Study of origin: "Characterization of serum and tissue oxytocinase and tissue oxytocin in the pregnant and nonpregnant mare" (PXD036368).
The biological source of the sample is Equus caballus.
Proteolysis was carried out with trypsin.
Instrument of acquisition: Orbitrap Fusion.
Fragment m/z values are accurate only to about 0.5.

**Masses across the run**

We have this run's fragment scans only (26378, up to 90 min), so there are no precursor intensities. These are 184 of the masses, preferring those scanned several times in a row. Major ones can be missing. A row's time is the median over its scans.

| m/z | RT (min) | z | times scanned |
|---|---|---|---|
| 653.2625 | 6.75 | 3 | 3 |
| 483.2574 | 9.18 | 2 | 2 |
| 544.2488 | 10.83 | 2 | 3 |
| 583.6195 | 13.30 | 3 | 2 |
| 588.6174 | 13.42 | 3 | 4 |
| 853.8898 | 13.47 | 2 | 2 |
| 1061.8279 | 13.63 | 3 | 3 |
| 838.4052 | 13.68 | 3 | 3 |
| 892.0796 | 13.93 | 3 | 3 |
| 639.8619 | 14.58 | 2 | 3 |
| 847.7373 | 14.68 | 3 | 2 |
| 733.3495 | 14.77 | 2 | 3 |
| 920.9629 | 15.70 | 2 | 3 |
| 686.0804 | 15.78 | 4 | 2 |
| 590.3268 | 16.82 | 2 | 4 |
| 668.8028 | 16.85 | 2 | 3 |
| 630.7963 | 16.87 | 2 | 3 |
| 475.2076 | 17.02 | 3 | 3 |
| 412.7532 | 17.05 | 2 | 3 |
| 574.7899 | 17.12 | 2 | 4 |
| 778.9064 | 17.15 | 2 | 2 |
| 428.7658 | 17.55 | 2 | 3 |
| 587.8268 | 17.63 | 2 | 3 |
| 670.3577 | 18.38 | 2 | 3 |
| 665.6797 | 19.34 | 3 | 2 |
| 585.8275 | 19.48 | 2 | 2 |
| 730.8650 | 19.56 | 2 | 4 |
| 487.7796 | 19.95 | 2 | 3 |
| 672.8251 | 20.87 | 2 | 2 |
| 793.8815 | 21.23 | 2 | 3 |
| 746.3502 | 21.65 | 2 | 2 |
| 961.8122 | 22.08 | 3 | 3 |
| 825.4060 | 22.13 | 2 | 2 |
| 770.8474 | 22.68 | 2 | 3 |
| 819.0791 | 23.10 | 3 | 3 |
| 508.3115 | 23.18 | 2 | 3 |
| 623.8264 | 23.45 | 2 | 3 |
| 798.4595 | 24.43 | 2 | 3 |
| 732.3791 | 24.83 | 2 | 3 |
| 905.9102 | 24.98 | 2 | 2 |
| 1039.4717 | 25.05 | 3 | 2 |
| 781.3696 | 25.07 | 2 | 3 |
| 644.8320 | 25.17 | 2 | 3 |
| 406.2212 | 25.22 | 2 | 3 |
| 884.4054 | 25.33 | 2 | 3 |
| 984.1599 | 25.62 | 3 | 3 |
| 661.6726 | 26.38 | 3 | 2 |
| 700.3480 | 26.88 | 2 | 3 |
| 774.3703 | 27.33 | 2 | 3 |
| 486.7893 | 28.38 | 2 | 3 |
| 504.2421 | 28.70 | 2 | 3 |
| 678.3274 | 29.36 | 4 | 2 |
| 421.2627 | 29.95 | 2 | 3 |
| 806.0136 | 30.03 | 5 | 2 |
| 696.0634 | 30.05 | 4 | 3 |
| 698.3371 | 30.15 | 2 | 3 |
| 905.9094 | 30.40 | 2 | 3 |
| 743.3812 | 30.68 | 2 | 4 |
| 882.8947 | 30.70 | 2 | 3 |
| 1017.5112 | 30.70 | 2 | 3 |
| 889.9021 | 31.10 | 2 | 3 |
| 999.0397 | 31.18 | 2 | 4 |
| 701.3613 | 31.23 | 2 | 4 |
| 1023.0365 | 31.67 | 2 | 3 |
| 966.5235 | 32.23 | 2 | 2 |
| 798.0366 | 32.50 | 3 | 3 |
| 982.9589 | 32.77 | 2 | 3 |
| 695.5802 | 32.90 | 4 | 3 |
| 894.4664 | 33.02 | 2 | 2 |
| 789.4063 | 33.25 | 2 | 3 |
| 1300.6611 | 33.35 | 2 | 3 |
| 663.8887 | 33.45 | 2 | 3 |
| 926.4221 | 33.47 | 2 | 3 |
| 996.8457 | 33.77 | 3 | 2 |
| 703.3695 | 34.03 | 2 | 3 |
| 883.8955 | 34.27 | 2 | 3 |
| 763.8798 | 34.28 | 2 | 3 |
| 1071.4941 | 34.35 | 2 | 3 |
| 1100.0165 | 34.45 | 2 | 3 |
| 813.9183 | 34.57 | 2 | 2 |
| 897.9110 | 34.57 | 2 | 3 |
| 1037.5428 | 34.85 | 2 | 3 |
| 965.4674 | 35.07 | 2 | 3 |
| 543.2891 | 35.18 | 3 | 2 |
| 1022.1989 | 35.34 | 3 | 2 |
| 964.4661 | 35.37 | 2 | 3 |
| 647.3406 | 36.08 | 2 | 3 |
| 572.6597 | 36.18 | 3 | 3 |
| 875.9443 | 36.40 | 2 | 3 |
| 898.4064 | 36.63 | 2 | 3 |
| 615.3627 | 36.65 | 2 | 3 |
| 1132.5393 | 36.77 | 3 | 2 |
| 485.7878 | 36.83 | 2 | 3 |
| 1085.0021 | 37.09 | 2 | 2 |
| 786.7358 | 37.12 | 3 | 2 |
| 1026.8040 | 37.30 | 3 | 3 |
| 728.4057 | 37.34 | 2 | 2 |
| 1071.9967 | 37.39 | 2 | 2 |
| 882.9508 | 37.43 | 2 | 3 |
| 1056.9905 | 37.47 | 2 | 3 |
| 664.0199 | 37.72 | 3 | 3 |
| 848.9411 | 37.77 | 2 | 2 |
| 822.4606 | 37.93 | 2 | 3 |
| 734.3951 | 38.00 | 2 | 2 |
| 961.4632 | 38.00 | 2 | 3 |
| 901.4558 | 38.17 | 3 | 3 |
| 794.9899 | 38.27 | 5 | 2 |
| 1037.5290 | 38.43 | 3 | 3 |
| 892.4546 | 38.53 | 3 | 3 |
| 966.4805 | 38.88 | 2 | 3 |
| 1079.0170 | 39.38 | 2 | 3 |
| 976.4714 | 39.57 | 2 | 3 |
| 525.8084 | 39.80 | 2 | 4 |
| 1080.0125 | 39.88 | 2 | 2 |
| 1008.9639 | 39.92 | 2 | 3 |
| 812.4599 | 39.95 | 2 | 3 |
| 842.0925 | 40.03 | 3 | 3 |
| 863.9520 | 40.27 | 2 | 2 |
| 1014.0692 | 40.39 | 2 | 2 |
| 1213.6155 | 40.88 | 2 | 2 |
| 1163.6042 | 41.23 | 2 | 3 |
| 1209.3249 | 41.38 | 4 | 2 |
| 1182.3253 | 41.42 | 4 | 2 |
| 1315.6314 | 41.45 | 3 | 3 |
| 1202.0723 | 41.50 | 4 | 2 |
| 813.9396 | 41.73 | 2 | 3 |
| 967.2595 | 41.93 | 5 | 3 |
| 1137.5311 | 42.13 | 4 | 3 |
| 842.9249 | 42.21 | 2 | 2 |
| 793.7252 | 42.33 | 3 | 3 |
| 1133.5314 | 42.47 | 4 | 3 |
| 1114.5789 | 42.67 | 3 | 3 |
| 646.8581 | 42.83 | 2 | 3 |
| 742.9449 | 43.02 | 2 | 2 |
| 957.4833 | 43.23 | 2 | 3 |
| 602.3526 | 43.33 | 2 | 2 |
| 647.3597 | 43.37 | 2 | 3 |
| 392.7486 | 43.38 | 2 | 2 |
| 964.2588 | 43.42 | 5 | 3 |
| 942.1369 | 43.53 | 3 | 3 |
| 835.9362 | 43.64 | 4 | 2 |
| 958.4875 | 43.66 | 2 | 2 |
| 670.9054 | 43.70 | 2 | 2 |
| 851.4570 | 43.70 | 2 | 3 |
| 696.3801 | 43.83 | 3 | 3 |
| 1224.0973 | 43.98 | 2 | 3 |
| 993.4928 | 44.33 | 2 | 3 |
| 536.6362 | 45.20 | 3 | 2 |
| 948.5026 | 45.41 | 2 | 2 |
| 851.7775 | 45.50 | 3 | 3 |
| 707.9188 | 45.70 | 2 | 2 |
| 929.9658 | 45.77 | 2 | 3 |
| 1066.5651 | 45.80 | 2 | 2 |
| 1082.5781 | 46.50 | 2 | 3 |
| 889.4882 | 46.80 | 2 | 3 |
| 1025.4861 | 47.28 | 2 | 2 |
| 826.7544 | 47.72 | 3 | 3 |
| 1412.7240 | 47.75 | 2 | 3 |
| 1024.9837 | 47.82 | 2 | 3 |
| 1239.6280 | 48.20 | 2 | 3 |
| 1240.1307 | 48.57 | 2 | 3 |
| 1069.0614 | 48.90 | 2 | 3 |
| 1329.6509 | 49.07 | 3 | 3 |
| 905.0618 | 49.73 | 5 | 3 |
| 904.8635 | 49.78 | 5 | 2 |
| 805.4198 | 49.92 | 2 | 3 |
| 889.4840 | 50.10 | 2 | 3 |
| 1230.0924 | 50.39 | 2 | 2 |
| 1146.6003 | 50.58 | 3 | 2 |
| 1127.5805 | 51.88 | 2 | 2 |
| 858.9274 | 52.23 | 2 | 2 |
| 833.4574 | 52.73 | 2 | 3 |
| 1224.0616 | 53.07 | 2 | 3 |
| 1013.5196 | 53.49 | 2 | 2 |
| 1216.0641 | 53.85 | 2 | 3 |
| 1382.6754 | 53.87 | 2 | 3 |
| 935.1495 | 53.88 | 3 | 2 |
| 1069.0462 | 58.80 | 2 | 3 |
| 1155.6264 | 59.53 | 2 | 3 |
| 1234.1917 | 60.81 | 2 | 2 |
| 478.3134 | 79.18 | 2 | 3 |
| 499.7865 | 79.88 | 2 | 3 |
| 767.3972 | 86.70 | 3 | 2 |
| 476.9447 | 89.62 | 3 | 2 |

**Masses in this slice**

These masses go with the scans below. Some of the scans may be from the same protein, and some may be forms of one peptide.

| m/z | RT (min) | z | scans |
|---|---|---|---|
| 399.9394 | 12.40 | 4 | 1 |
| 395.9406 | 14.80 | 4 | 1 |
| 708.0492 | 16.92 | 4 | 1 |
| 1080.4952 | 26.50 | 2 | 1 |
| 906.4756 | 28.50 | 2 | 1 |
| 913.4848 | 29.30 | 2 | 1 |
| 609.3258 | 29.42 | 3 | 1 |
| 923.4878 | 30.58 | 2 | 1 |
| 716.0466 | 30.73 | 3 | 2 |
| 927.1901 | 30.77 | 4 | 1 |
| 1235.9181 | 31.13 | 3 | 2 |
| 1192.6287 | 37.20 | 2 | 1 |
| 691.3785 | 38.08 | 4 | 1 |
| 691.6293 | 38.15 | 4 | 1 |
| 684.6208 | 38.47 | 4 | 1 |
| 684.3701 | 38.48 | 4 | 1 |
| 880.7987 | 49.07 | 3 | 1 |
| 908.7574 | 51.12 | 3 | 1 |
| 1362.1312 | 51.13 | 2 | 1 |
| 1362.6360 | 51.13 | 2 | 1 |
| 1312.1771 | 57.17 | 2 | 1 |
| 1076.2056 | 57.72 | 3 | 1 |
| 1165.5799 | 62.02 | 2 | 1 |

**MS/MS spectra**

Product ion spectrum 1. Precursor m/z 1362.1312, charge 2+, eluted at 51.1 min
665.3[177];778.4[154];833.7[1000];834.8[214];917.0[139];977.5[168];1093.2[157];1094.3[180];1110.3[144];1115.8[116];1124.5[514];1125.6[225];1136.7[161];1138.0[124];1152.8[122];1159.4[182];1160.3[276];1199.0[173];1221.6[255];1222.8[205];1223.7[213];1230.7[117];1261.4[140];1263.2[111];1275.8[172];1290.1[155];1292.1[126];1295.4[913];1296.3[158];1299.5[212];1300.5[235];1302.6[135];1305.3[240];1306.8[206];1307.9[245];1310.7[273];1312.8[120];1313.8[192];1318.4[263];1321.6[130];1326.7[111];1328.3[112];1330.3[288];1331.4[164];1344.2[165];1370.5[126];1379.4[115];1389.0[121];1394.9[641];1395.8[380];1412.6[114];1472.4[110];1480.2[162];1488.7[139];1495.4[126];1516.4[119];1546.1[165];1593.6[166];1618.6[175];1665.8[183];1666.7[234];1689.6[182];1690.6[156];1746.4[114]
Sequence: YYGGGYGSTQATFM(ox)VFQALAQYQR [90%]
Source protein: a variant or close relative of Complement C3 (C3, A0A9L0RG95)
Fragment annotation:
665.3	y5+
778.4	y6+ +L
977.5	y8+ +QA
1124.5	y9+ +F
1223.7	y10+ +V
1370.5	y11+ +M(ox)
1618.6	y13+ +TF
1689.6	y14+ +A
1199.0	y22++
1125.6	y9+ 13C
1690.6	y14+ 13C

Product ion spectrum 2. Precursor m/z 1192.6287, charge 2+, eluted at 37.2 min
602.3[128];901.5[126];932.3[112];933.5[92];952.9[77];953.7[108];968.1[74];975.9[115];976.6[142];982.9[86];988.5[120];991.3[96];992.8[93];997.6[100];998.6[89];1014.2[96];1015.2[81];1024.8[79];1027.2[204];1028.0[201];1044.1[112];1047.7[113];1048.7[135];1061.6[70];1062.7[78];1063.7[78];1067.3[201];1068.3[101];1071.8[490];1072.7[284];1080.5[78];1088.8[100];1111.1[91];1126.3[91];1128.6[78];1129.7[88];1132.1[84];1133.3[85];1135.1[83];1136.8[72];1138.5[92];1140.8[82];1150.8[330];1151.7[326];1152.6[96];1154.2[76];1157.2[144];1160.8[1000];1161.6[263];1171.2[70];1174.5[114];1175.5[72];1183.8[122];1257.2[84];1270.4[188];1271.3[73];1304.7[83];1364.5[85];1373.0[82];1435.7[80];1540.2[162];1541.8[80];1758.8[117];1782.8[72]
Sequence: ILLQGTPVAQM(ox)AEDAIDGERLK [55%]; else another sequence or form [45%]
Source protein: Complement C3 (C3, A0A9L0RG95), if the peptide is right
Fragment annotation:
602.3	y5+
901.5	y8+ +AID
1758.8	y16+
1782.8	b17+
1128.6	y10-NH3+
1150.8	b11-H2O+
1183.8	parent-H2O++

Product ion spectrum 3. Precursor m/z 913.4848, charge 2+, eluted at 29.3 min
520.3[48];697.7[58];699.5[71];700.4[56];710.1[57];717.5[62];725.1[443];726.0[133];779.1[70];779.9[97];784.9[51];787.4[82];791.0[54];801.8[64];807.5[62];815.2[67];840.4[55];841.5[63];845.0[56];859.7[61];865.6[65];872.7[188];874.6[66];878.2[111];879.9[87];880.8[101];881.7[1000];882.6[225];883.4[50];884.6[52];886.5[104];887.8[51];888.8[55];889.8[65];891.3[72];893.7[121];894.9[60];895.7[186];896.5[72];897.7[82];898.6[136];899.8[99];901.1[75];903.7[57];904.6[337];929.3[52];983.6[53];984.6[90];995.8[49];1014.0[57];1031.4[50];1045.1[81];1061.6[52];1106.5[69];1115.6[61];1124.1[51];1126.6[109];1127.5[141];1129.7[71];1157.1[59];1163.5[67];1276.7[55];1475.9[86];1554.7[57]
Sequence: RPYTVAIAGYALAQM(ox)GK [98%]
Source protein: a variant or close relative of Complement C3 (C3, A0A9L0RG95)
Fragment annotation:
897.7	y8+
787.4	y15++
872.7	b8+
1276.7	b12+
1475.9	b14+ +AQ
717.5	y7-NH3+
904.6	parent-H2O++

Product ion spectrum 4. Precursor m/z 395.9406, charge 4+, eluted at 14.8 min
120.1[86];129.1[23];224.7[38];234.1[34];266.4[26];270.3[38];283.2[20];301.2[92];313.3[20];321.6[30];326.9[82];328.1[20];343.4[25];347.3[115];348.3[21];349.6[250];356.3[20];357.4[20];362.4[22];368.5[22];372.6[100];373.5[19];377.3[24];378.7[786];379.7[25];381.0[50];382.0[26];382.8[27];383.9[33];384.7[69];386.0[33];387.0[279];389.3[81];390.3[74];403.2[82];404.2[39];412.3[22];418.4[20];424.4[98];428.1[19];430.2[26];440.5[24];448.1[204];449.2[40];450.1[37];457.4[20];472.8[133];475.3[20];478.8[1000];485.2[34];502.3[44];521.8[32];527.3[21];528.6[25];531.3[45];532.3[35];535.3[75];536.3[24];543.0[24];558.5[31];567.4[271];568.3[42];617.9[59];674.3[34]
Sequence: FYHPEKEDGMLSK [99%]
Source protein: Complement C3 (C3, A0A9L0RG95)
Fragment annotation:
234.1	y2+ +SK
347.3	y3+ +L
535.3	y5+ +GM
567.4	y10++
378.7	y10+++
424.4	y11+++ +H
478.8	y12+++ +Y
448.1	b3+ +FYH
349.6	b8+++
283.2	a2+
120.1	imm. F
449.2	b3+ 13C
536.3	y5+ 13C

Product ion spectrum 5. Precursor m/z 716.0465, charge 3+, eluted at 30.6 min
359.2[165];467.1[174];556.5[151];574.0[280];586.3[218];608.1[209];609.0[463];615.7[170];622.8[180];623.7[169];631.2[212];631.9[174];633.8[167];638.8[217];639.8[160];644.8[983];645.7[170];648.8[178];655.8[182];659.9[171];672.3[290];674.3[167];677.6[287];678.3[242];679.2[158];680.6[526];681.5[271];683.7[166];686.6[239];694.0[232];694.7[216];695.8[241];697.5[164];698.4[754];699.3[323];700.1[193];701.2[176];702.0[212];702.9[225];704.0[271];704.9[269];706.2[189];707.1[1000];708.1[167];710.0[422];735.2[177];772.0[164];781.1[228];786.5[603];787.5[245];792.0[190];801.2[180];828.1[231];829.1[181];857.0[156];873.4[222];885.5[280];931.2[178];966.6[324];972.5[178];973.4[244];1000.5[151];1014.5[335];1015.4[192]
Sequence: DVPNHKDLNLDVSINLPSR [90%]
Source protein: Complement C3 (C3, A0A9L0RG95)
Fragment annotation:
359.2	y3+ +PSR
586.3	y5+ +NL
786.5	y7+ +SI
885.5	y8+ +V
1000.5	y9+ +D
966.6	y17++
644.8	y17+++
574.0	b10++
631.2	b11++ +D
680.6	b12++ +V
781.1	b14++ +SI
710.0	parent-H2O+++
787.5	y7+ 13C

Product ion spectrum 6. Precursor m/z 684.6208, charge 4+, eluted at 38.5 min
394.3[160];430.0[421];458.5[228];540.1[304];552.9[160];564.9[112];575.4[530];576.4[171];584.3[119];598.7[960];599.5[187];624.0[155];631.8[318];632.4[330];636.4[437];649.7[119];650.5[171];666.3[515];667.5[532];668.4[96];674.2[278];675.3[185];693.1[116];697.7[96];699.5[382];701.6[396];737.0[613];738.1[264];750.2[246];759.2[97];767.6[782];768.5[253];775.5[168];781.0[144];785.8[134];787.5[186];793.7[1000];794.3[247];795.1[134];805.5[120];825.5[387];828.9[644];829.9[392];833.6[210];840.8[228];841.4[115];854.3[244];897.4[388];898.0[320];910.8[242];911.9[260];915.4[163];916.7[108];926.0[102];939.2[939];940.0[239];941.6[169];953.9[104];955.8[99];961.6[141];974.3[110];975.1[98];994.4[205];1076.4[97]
Sequence: RPYSVAIAGYALAQM(ox)GKLEDPLLNK picked at isotope +1 [99%]
Source protein: Complement C3 (C3, A0A9L0RG95)
Fragment annotation:
584.3	y5+
699.5	y6+ +D
941.6	y8+ +LE
701.6	y12++
737.0	y13++ +A
793.7	y14++ +L
828.9	y15++ +A
910.8	y16++ +Y
939.2	y17++ +G
787.5	b7+
394.3	b7++
430.0	b8++ +A
915.4	b9+ +G
458.5	b9++
540.1	b10++ +Y
631.8	b12++ +AL
667.5	b13++ +A
833.6	b16++ +QM(ox)G
1076.4	b20++

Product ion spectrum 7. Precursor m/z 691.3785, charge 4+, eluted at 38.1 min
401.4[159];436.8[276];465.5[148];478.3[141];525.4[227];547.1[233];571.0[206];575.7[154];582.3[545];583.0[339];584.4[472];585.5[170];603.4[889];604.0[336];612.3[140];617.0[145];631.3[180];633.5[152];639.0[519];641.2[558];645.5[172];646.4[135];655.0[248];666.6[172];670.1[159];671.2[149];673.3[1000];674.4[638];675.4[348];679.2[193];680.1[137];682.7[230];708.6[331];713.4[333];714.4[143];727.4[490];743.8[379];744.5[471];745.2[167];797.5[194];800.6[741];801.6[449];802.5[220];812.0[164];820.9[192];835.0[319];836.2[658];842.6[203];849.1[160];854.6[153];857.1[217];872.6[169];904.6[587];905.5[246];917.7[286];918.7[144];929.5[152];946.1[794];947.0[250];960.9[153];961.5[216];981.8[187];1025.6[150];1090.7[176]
Sequence: RPYTVAIAGYALAQM(ox)GKLEEPLLNK [99%]
Source protein: a variant or close relative of Complement C3 (C3, A0A9L0RG95)
Fragment annotation:
584.4	y5+
713.4	y6+ +E
842.6	y7+ +E
708.6	y12++
743.8	y13++ +A
800.6	y14++ +L
836.2	y15++ +A
917.7	y16++ +Y
612.3	y16+++
946.1	y17++ +G
631.3	y17+++
981.8	y18++ +A
655.0	y18+++
401.4	b7++
872.6	b8+ +A
436.8	b8++
929.5	b9+ +G
465.5	b9++
547.1	b10++ +Y
582.3	b11++ +A
639.0	b12++ +L
812.0	b15++ +AQM(ox)
904.6	b17++ +GK
641.2	b18+++ +L
1025.6	b19++ +E
727.4	b20+++ +E
835.0	b23+++ +PLL
854.6	b8-H2O+
585.5	y5+ 13C
714.4	y6+ 13C

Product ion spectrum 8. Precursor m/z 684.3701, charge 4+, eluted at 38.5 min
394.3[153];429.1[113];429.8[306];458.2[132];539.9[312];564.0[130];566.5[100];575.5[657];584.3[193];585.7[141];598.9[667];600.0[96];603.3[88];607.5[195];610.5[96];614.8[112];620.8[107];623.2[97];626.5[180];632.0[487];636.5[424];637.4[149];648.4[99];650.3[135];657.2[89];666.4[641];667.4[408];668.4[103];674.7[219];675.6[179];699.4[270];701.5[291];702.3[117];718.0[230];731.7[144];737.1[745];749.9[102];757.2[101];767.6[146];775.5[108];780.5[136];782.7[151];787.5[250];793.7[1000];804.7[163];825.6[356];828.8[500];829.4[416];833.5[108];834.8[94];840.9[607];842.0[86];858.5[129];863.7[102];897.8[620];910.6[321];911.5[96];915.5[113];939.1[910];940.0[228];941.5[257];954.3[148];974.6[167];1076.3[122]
Sequence: RPYSVAIAGYALAQM(ox)GKLEDPLLNK [99%]
Source protein: Complement C3 (C3, A0A9L0RG95)
Fragment annotation:
584.3	y5+
699.4	y6+ +D
941.5	y8+ +LE
564.0	y10++ +GK
701.5	y12++ +QM(ox)
737.1	y13++ +A
793.7	y14++ +L
829.4	y15++ +A
910.6	y16++ +Y
939.1	y17++ +G
974.6	y18++ +A
603.3	b5+
787.5	b7+ +AI
394.3	b7++
858.5	b8+ +A
429.8	b8++
915.5	b9+ +G
539.9	b10++ +Y
575.5	b11++ +A
632.0	b12++ +L
731.7	b14++ +AQ
833.5	b16++ +M(ox)G
897.8	b17++ +K
598.9	b17+++
954.3	b18++ +L
636.5	b18+++
1076.3	b20++ +ED
825.6	b23+++ +PLL

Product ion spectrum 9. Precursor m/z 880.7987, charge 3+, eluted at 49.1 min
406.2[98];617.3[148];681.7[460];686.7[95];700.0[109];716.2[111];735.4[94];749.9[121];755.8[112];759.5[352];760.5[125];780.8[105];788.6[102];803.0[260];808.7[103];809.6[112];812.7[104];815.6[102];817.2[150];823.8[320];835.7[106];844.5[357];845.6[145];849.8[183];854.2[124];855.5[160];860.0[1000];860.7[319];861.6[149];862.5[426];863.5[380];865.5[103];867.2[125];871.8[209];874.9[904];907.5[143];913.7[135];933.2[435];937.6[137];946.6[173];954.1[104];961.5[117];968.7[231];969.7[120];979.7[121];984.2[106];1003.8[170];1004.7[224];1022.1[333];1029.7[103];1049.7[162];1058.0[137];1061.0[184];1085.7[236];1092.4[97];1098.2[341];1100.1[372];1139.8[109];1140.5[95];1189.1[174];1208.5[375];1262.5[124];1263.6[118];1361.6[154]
Sequence: QPSSAYAAFLSRPPSTWLTAYVVK [90%]
Source protein: Complement C3 (C3, A0A9L0RG95)
Fragment annotation:
979.7	y8+
1361.6	y12+
681.7	y12++
759.5	y13++ +R
803.0	y14++ +S
860.0	y15++ +L
933.2	y16++ +F
968.7	y17++ +A
1085.7	y19++ +YA
1208.5	y22++ +SSA
780.8	b15++
961.5	y8-H2O+
617.3	b6-NH3+
1058.0	b20-H2O++
1139.8	b21-H2O++
1189.1	b22-H2O++
874.9	parent-H2O+++

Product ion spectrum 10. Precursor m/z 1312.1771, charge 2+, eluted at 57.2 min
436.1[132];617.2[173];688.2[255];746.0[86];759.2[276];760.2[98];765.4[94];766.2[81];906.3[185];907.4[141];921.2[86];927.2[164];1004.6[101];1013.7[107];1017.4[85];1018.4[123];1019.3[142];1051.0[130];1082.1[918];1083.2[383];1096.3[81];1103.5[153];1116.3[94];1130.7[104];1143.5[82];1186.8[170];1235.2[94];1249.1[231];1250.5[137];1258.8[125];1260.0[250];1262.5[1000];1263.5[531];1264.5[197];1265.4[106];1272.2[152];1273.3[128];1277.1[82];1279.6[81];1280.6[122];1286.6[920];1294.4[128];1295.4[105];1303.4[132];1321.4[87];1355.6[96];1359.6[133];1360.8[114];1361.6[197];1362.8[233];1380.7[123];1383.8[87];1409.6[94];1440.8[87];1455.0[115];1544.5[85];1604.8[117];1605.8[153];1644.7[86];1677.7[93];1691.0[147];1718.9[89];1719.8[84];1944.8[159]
Sequence: (pyro)-QPSSAYAAFLSRPPSTWLTAYVVK [90%]
Source protein: Complement C3 (C3, A0A9L0RG95)
Fragment annotation:
1361.6	y12+
1604.8	y14+ +SR
617.2	b6+
688.2	b7+ +A
759.2	b8+ +A
906.3	b9+ +F
1019.3	b10+ +L
1262.5	b12+ +SR
1359.6	b13+ +P
1644.7	b16+ +PST
436.1	b5-H2O+
760.2	b8+ 13C
1263.5	b12+ 13C
1360.8	b13+ 13C

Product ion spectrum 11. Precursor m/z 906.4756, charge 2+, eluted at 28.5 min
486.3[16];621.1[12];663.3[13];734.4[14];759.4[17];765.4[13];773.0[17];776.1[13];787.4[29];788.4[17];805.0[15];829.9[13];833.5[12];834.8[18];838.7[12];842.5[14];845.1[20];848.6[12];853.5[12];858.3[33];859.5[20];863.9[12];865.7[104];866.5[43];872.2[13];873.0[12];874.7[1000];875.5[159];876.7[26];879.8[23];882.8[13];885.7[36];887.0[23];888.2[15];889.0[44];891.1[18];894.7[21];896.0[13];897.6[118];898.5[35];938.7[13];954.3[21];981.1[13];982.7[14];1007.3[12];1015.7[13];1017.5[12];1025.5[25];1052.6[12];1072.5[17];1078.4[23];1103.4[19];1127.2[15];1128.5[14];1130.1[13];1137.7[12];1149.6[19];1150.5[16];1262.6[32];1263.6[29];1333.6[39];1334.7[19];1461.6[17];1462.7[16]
Sequence: RPYSVAIAGYALAQM(ox)GK [90%]
Source protein: Complement C3 (C3, A0A9L0RG95)
Fragment annotation:
954.3	y9+
1025.5	y10+ +A
787.4	b7+
858.3	b8+ +A
1078.4	b10+ +GY
1262.6	b12+ +AL
1333.6	b13+ +A
788.4	b7+ 13C
859.5	b8+ 13C
1263.6	b12+ 13C
1334.7	b13+ 13C

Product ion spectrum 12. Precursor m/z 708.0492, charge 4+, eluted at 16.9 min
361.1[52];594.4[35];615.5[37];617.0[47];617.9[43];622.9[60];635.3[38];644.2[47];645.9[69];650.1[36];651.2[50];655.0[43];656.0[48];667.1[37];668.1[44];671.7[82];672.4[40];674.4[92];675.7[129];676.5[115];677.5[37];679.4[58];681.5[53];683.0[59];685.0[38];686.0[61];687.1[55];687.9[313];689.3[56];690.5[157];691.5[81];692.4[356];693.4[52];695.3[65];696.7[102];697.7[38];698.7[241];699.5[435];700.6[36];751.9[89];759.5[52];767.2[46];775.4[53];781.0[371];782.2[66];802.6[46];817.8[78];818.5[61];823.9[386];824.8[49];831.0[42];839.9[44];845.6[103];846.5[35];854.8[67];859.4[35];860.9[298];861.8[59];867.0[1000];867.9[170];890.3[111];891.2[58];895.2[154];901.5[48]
Sequence: C(cam)AEESC(cam)FM(ox)HQADDKVTEEDRLDK [99%]
Source protein: Complement C3 (C3, A0A9L0RG95)
Fragment annotation:
775.4	y6+
674.4	y11++
698.7	y17+++
751.9	y18+++ +C(cam)
781.0	y19+++ +S
823.9	y20+++ +E
867.0	y21+++ +E
361.1	b3+ +C(cam)AE
895.2	b22+++

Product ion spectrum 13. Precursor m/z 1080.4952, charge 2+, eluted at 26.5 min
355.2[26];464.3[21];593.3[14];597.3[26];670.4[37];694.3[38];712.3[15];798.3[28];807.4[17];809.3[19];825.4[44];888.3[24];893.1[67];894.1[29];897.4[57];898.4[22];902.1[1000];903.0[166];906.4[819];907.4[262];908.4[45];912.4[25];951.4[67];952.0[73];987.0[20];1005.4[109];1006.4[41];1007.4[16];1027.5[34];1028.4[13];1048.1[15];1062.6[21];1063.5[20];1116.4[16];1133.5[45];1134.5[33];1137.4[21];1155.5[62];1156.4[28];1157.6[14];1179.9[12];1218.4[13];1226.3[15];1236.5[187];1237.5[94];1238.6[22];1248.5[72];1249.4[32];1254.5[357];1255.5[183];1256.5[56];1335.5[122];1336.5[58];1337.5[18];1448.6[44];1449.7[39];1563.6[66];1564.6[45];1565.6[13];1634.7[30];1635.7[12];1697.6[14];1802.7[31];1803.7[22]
Sequence: EEVPAADLSDQVPDTESETK [99%]
Source protein: Complement C3 (C3, A0A9L0RG95)
Fragment annotation:
464.3	y4+
593.3	y5+ +E
809.3	y7+ +DT
906.4	y8+ +P
1005.4	y9+ +V
1133.5	y10+ +Q
1248.5	y11+ +D
1335.5	y12+ +S
1563.6	y14+ +DL
1634.7	y15+ +A
1802.7	y17+ +PA
902.1	y17++
951.4	y18++ +V
597.3	b6+
712.3	b7+ +D
825.4	b8+ +L
912.4	b9+ +S
1027.5	b10+ +D
1155.5	b11+ +Q
1254.5	b12+ +V
888.3	y8-H2O+
1116.4	y10-NH3+
1137.4	b11-H2O+
1236.5	b12-H2O+
907.4	y8+ 13C
1006.4	y9+ 13C
1028.4	b10+ 13C
1134.5	y10+ 13C
1156.4	b11+ 13C
1249.4	y11+ 13C
1255.5	b12+ 13C
1336.5	y12+ 13C
1564.6	y14+ 13C
1635.7	y15+ 13C
1803.7	y17+ 13C

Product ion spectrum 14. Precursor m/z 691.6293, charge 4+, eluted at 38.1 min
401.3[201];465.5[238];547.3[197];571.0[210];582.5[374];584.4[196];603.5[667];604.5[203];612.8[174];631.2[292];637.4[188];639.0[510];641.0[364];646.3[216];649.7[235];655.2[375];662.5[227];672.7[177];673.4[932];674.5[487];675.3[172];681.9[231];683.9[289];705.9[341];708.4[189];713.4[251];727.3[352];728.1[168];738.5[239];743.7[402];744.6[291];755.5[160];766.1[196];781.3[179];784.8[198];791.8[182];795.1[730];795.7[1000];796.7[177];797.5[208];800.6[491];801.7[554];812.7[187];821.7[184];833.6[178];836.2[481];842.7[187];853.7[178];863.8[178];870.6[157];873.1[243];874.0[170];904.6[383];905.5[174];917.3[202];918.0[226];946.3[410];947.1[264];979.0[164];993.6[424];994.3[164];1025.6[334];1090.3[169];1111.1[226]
Sequence: RPYTVAIAGYALAQM(ox)GKLEEPLLNK picked at isotope +1 [99%]
Source protein: a variant or close relative of Complement C3 (C3, A0A9L0RG95)
Fragment annotation:
584.4	y5+
713.4	y6+ +E
571.0	y10++
708.4	y12++ +QM(ox)
800.6	y14++ +LA
836.2	y15++ +A
917.3	y16++ +Y
946.3	y17++ +G
631.2	y17+++
401.3	b7++
465.5	b9++ +AG
582.5	b11++ +YA
639.0	b12++ +L
738.5	b14++ +AQ
904.6	b17++ +M(ox)GK
603.5	b17+++
1025.6	b19++ +LE
1090.3	b20++ +E
727.3	b20+++

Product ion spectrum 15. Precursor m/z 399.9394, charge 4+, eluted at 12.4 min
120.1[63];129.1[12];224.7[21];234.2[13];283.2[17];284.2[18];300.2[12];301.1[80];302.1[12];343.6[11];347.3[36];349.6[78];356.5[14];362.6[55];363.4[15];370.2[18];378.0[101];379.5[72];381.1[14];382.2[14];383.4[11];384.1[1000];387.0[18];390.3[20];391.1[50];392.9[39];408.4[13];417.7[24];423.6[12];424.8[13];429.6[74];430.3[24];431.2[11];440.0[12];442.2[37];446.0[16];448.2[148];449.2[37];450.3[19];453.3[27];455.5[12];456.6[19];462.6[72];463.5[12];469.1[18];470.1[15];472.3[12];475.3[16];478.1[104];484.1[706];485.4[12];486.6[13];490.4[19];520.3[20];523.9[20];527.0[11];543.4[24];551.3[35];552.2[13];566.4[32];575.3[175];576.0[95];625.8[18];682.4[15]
Relative to scan 4, this peptide measures about 16.00 Da heavier. The peaks in common include scan 4's b3+ and y3+. Moved by the same mass, divided by the ion's charge: scan 4's y5+ to 551.3, y10++ to 575.3, y10+++ to 384.1, y12+++ to 484.1.
Sequence: FYHPEKEDGM(ox)LSK [99%]
Source protein: Complement C3 (C3, A0A9L0RG95)
Fragment annotation:
347.3	y3+ +LSK
551.3	y5+ +GM(ox)
575.3	y10++
384.1	y10+++
484.1	y12+++ +YH
448.2	b3+ +FYH
224.7	b3++
523.9	b8++
378.0	y10-H2O+++
478.1	y12-H2O+++
430.3	b3-H2O+
449.2	b3+ 13C
552.2	y5+ 13C

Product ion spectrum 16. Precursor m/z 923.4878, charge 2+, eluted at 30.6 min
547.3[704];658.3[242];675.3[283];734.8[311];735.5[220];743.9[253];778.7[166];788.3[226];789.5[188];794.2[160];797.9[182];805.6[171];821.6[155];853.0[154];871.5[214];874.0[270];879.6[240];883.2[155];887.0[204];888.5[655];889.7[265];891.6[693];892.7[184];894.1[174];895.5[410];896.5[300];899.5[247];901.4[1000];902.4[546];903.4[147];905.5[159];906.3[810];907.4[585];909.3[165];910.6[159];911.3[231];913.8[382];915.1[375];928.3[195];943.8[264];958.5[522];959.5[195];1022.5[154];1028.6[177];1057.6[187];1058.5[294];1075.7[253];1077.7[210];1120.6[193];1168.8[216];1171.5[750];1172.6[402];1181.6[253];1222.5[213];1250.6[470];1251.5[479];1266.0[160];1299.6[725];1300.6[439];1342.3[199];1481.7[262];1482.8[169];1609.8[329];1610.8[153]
Sequence: VHQYFNVGLIQPGM(ox)VK [99%]
Source protein: Complement C3 (C3, A0A9L0RG95)
Fragment annotation:
547.3	y5+
788.3	y7+ +IQ
901.4	y8+ +L
958.5	y9+ +G
1057.6	y10+ +V
1171.5	y11+ +N
1481.7	y13+ +YF
1609.8	y14+ +Q
805.6	y14++
874.0	y15++ +H
888.5	b7+
1058.5	b9+ +GL
1299.6	b11+ +IQ
658.3	y6-NH3+ or b5-NH3+
675.3	b5+ or y6+
902.4	y8+ 13C
959.5	y9+ 13C
1172.6	y11+ 13C
1300.6	b11+ 13C
1482.8	y13+ 13C
1610.8	y14+ 13C

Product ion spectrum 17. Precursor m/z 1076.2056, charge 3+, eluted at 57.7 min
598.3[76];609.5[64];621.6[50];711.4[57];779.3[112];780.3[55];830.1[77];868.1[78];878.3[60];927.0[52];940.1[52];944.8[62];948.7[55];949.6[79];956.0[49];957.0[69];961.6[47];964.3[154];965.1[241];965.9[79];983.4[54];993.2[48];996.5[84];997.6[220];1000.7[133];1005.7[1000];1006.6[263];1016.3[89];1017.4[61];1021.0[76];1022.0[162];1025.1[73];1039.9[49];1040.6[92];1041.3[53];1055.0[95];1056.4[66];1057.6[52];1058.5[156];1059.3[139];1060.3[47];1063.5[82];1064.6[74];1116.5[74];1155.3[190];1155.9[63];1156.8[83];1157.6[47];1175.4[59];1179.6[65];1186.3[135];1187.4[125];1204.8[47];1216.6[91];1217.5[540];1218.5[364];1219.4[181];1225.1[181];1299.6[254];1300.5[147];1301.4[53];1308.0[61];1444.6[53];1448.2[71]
Sequence: DSLSSHNQFGILPLSWNIPELVNM(ox)GQWK [90%]
Source protein: Complement C3 (C3, A0A9L0RG95)
Fragment annotation:
779.3	y6+
878.3	y7+ +V
1217.5	y10+ +PEL
1444.6	y12+ +NI
964.3	y16++
1021.0	y17++ +L
1179.6	y20++ +FGI
1016.3	b9+
1186.3	b11+ +GI
1299.6	b12+ +L
1005.7	b18++
1225.1	b22++
1056.4	b10-NH3+
996.5	b18-H2O++
780.3	y6+ 13C
1017.4	b9+ 13C
1187.4	b11+ 13C
1218.5	y10+ 13C

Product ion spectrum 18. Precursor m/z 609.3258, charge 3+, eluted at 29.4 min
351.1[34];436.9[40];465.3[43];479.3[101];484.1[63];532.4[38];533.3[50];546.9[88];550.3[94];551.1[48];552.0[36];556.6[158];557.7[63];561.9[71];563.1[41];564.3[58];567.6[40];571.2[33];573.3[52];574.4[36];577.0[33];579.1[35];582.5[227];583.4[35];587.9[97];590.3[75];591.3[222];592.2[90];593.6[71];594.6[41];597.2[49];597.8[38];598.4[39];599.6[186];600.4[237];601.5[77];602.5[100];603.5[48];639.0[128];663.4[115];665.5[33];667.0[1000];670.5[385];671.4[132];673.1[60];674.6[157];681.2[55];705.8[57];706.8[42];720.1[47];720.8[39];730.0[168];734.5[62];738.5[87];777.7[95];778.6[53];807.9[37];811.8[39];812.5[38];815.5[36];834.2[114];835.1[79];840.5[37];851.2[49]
Against scan 7, this peptide measures about 936.53 Da lighter. Shared peaks include that scan's b10++, b11++ and b12++.
Sequence: RPYTVAIAGYALAQM(ox)GK [99%]
Source protein: a variant or close relative of Complement C3 (C3, A0A9L0RG95)
Fragment annotation:
351.1	y3+ +M(ox)GK
479.3	y4+ +Q
550.3	y5+ +A
663.4	y6+ +L
734.5	y7+ +A
546.9	b10++
582.5	b11++ +A
639.0	b12++ +L
674.6	b13++ +A
738.5	b14++ +Q
600.4	b5-NH3+
670.5	b6-H2O+
601.5	b5-NH3+ 13C
671.4	b6-H2O+ 13C

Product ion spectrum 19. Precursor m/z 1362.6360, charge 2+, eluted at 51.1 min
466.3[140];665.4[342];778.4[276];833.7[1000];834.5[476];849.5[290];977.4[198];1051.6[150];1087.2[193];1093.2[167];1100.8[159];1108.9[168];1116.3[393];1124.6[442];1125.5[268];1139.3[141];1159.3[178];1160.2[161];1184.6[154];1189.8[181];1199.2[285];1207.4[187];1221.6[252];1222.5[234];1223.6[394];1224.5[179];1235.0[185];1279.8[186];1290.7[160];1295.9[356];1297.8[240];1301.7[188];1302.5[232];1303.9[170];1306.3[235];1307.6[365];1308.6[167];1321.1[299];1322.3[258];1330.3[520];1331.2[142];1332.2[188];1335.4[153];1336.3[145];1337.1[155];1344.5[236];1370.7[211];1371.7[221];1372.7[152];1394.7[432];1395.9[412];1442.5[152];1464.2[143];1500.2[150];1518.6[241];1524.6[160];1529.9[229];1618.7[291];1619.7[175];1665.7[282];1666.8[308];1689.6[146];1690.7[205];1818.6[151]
Sequence: YYGGGYGSTQATFM(ox)VFQALAQYQR picked at isotope +1 [90%]
Source protein: a variant or close relative of Complement C3 (C3, A0A9L0RG95)
Fragment annotation:
466.3	y3+ +YQR
665.4	y5+ +AQ
778.4	y6+ +L
849.5	y7+ +A
977.4	y8+ +Q
1124.6	y9+ +F
1223.6	y10+ +V
1370.7	y11+ +M(ox)
1618.7	y13+ +TF
1199.2	y22++
1125.5	y9+ 13C
1224.5	y10+ 13C
1371.7	y11+ 13C
1619.7	y13+ 13C

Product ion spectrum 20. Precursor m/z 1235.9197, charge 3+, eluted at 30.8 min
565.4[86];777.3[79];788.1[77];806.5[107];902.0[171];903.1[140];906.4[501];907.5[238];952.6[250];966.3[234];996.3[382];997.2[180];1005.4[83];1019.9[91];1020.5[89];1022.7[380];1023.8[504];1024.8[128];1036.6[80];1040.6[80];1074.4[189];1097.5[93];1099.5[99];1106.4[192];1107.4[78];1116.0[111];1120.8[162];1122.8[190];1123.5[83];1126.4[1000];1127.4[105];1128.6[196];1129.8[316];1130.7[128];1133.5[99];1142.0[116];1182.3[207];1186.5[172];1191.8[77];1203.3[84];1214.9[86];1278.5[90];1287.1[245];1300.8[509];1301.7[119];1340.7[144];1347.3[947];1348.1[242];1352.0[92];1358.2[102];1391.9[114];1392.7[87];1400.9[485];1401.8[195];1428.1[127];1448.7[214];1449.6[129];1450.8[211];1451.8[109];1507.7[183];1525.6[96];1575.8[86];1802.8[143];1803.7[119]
Compared with scan 13, this peptide measures about 1545.76 Da heavier. The peaks in common include that scan's y8+, y9+, y10+ and y17++.
Sequence: TLDPEHLGQN(deam)GVQREEVPAADLSDQVPDTESETK [90%]
Source protein: Complement C3 (C3, A0A9L0RG95)
Fragment annotation:
906.4	y8+
1005.4	y9+ +V
1133.5	y10+ +Q
1448.7	y13+ +LSD
902.0	y17++
1300.8	y24++
1358.2	y25++ +N(deam)
1450.8	y27++ +GQ
1507.7	y28++ +L
1575.8	y29++ +H
1126.4	y31+++ +PE
806.5	b7+
1106.4	b10+ +GQN(deam)
952.6	b17++
1036.6	b19++ +PA
1129.8	b21++ +AD
1186.5	b22++ +L
1287.1	b24++ +SD
1400.9	b26++ +QV
1802.8	y17+ or y33++
907.5	y8+ 13C
1107.4	b10+ 13C
1449.6	y13+ 13C

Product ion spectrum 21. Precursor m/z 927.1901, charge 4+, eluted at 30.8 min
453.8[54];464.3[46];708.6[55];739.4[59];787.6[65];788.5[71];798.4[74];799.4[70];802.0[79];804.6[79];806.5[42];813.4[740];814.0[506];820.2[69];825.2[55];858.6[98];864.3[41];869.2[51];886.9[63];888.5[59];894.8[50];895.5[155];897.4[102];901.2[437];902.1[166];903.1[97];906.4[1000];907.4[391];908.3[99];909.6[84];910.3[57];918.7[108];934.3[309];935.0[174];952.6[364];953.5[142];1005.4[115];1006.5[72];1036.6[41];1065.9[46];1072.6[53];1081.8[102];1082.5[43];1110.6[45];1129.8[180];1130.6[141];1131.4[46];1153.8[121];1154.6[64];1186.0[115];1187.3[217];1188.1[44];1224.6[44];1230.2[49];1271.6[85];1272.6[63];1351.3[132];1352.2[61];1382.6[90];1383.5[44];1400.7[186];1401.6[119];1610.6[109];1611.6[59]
The same neutral mass as scan 20, at another charge and at about the same time. The peaks in common include scan 20's b7+, b17++, b19++, b21++, b26++, y8+ and y9+.
Sequence: TLDPEHLGQN(deam)GVQREEVPAADLSDQVPDTESETK [75%]; else TLDPEHLGQNGVQ(deam)REEVPAADLSDQVPDTESETK [10%]; else another sequence or form [15%]
Too few site-determining ions to place the modification firmly.
Source protein: Complement C3 (C3, A0A9L0RG95), if the peptide is right
Fragment annotation (best match):
464.3	y4+
906.4	y8+
453.8	y8++
1005.4	y9+ +V
806.5	b7+
952.6	b17++
1036.6	b19++ +PA
1129.8	b21++ +AD
1186.0	b22++ +L
858.6	b24+++ +SD
1351.3	b25++ +Q
901.2	b25+++
1400.7	b26++ +V
934.3	b26+++
1081.8	b30+++
1153.8	b32+++ +SE
1187.3	b33+++ +T
788.5	b7-H2O+
907.4	y8+ 13C
1006.5	y9+ 13C

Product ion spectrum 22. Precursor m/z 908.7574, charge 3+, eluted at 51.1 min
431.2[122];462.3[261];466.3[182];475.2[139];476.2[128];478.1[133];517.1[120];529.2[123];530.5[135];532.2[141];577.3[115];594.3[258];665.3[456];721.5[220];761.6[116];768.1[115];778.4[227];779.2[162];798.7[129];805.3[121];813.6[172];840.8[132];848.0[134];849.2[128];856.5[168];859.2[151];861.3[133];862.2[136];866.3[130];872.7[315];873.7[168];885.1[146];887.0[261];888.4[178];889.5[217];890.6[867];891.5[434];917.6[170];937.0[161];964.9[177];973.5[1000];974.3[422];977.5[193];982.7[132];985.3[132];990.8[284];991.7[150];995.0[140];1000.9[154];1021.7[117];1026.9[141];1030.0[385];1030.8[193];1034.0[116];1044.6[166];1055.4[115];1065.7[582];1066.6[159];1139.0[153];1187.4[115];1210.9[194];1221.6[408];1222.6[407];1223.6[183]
Sequence: YYGGGYGSTQATFM(ox)VFQALAQYQR picked at isotope +1 [90%]
Source protein: a variant or close relative of Complement C3 (C3, A0A9L0RG95)
Fragment annotation:
466.3	y3+ +YQR
594.3	y4+ +Q
665.3	y5+ +A
778.4	y6+ +L
977.5	y8+ +QA
1223.6	y10+ +VF
805.3	b8+
973.5	b18++
1030.0	b19++ +L
1065.7	b20++ +A

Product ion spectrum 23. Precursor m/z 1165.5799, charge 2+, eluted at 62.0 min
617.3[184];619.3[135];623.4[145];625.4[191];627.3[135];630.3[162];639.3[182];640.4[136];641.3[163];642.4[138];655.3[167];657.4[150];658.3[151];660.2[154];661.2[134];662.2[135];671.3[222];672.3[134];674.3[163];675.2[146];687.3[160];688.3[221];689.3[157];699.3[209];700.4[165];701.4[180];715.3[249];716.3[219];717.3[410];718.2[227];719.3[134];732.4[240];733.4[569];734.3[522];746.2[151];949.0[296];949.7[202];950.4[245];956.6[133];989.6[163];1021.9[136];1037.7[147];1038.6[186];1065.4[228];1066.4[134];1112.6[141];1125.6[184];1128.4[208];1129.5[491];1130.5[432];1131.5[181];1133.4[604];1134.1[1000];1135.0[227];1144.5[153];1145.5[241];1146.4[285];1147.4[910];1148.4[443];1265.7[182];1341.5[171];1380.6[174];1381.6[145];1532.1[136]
Sequence: KELSDDFDDYIM(ox)VIEQIIK [90%]
Source protein: Complement C3 (C3, A0A9L0RG95)
Fragment annotation:
630.3	y5+
989.6	y8+ +M(ox)VI
1265.7	y10+ +YI
1380.6	y11+ +D
688.3	b6+
950.4	b8+ +FD
1065.4	b9+ +D
1341.5	b11+ +YI
660.2	a6+
671.3	b6-NH3+ or b11++
1066.4	b9+ 13C
1381.6	y11+ 13C

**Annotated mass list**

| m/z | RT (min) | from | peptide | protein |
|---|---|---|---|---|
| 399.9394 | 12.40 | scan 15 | FYHPEKEDGM(ox)LSK | Complement C3 (A0A9L0RG95) |
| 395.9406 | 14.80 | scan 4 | FYHPEKEDGMLSK | Complement C3 (A0A9L0RG95) |
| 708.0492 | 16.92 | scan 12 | C(cam)AEESC(cam)FM(ox)HQADDKVTEEDRLDK | Complement C3 (A0A9L0RG95) |
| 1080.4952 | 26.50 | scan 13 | EEVPAADLSDQVPDTESETK | Complement C3 (A0A9L0RG95) |
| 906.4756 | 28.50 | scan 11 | RPYSVAIAGYALAQM(ox)GK | Complement C3 (A0A9L0RG95) |
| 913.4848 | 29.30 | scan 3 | RPYTVAIAGYALAQM(ox)GK | a variant or close relative of Complement C3 (A0A9L0RG95) |
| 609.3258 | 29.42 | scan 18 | RPYTVAIAGYALAQM(ox)GK | a variant or close relative of Complement C3 (A0A9L0RG95) |
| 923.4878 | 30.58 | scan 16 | VHQYFNVGLIQPGM(ox)VK | Complement C3 (A0A9L0RG95) |
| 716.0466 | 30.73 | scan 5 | DVPNHKDLNLDVSINLPSR | Complement C3 (A0A9L0RG95) |
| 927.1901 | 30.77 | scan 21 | TLDPEHLGQN(deam)GVQREEVPAADLSDQVPDTESETK (uncertain) | Complement C3 (A0A9L0RG95), if the peptide is right |
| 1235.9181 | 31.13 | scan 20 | TLDPEHLGQN(deam)GVQREEVPAADLSDQVPDTESETK | Complement C3 (A0A9L0RG95) |
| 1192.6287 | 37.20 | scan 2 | ILLQGTPVAQM(ox)AEDAIDGERLK (uncertain) | Complement C3 (A0A9L0RG95), if the peptide is right |
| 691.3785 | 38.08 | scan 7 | RPYTVAIAGYALAQM(ox)GKLEEPLLNK | a variant or close relative of Complement C3 (A0A9L0RG95) |
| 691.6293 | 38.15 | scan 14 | RPYTVAIAGYALAQM(ox)GKLEEPLLNK picked at isotope +1 | a variant or close relative of Complement C3 (A0A9L0RG95) |
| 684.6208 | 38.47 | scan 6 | RPYSVAIAGYALAQM(ox)GKLEDPLLNK picked at isotope +1 | Complement C3 (A0A9L0RG95) |
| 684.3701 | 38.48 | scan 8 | RPYSVAIAGYALAQM(ox)GKLEDPLLNK | Complement C3 (A0A9L0RG95) |
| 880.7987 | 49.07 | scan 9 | QPSSAYAAFLSRPPSTWLTAYVVK | Complement C3 (A0A9L0RG95) |
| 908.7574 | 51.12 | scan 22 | YYGGGYGSTQATFM(ox)VFQALAQYQR picked at isotope +1 | a variant or close relative of Complement C3 (A0A9L0RG95) |
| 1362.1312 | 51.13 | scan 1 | YYGGGYGSTQATFM(ox)VFQALAQYQR | a variant or close relative of Complement C3 (A0A9L0RG95) |
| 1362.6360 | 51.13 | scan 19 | YYGGGYGSTQATFM(ox)VFQALAQYQR picked at isotope +1 | a variant or close relative of Complement C3 (A0A9L0RG95) |
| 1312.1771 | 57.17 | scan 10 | (pyro)-QPSSAYAAFLSRPPSTWLTAYVVK | Complement C3 (A0A9L0RG95) |
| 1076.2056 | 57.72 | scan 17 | DSLSSHNQFGILPLSWNIPELVNM(ox)GQWK | Complement C3 (A0A9L0RG95) |
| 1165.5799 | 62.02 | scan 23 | KELSDDFDDYIM(ox)VIEQIIK | Complement C3 (A0A9L0RG95) |

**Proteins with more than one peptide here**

- Scans 1, 3, 4, 5, 6, 7, 8, 9, 10, 11, 12, 13, 14, 15, 16, 17, 18, 19, 20, 22 and 23: 14 peptides of Complement C3 (C3, A0A9L0RG95) or of its close relatives. Scans 2 and 21 may belong here too.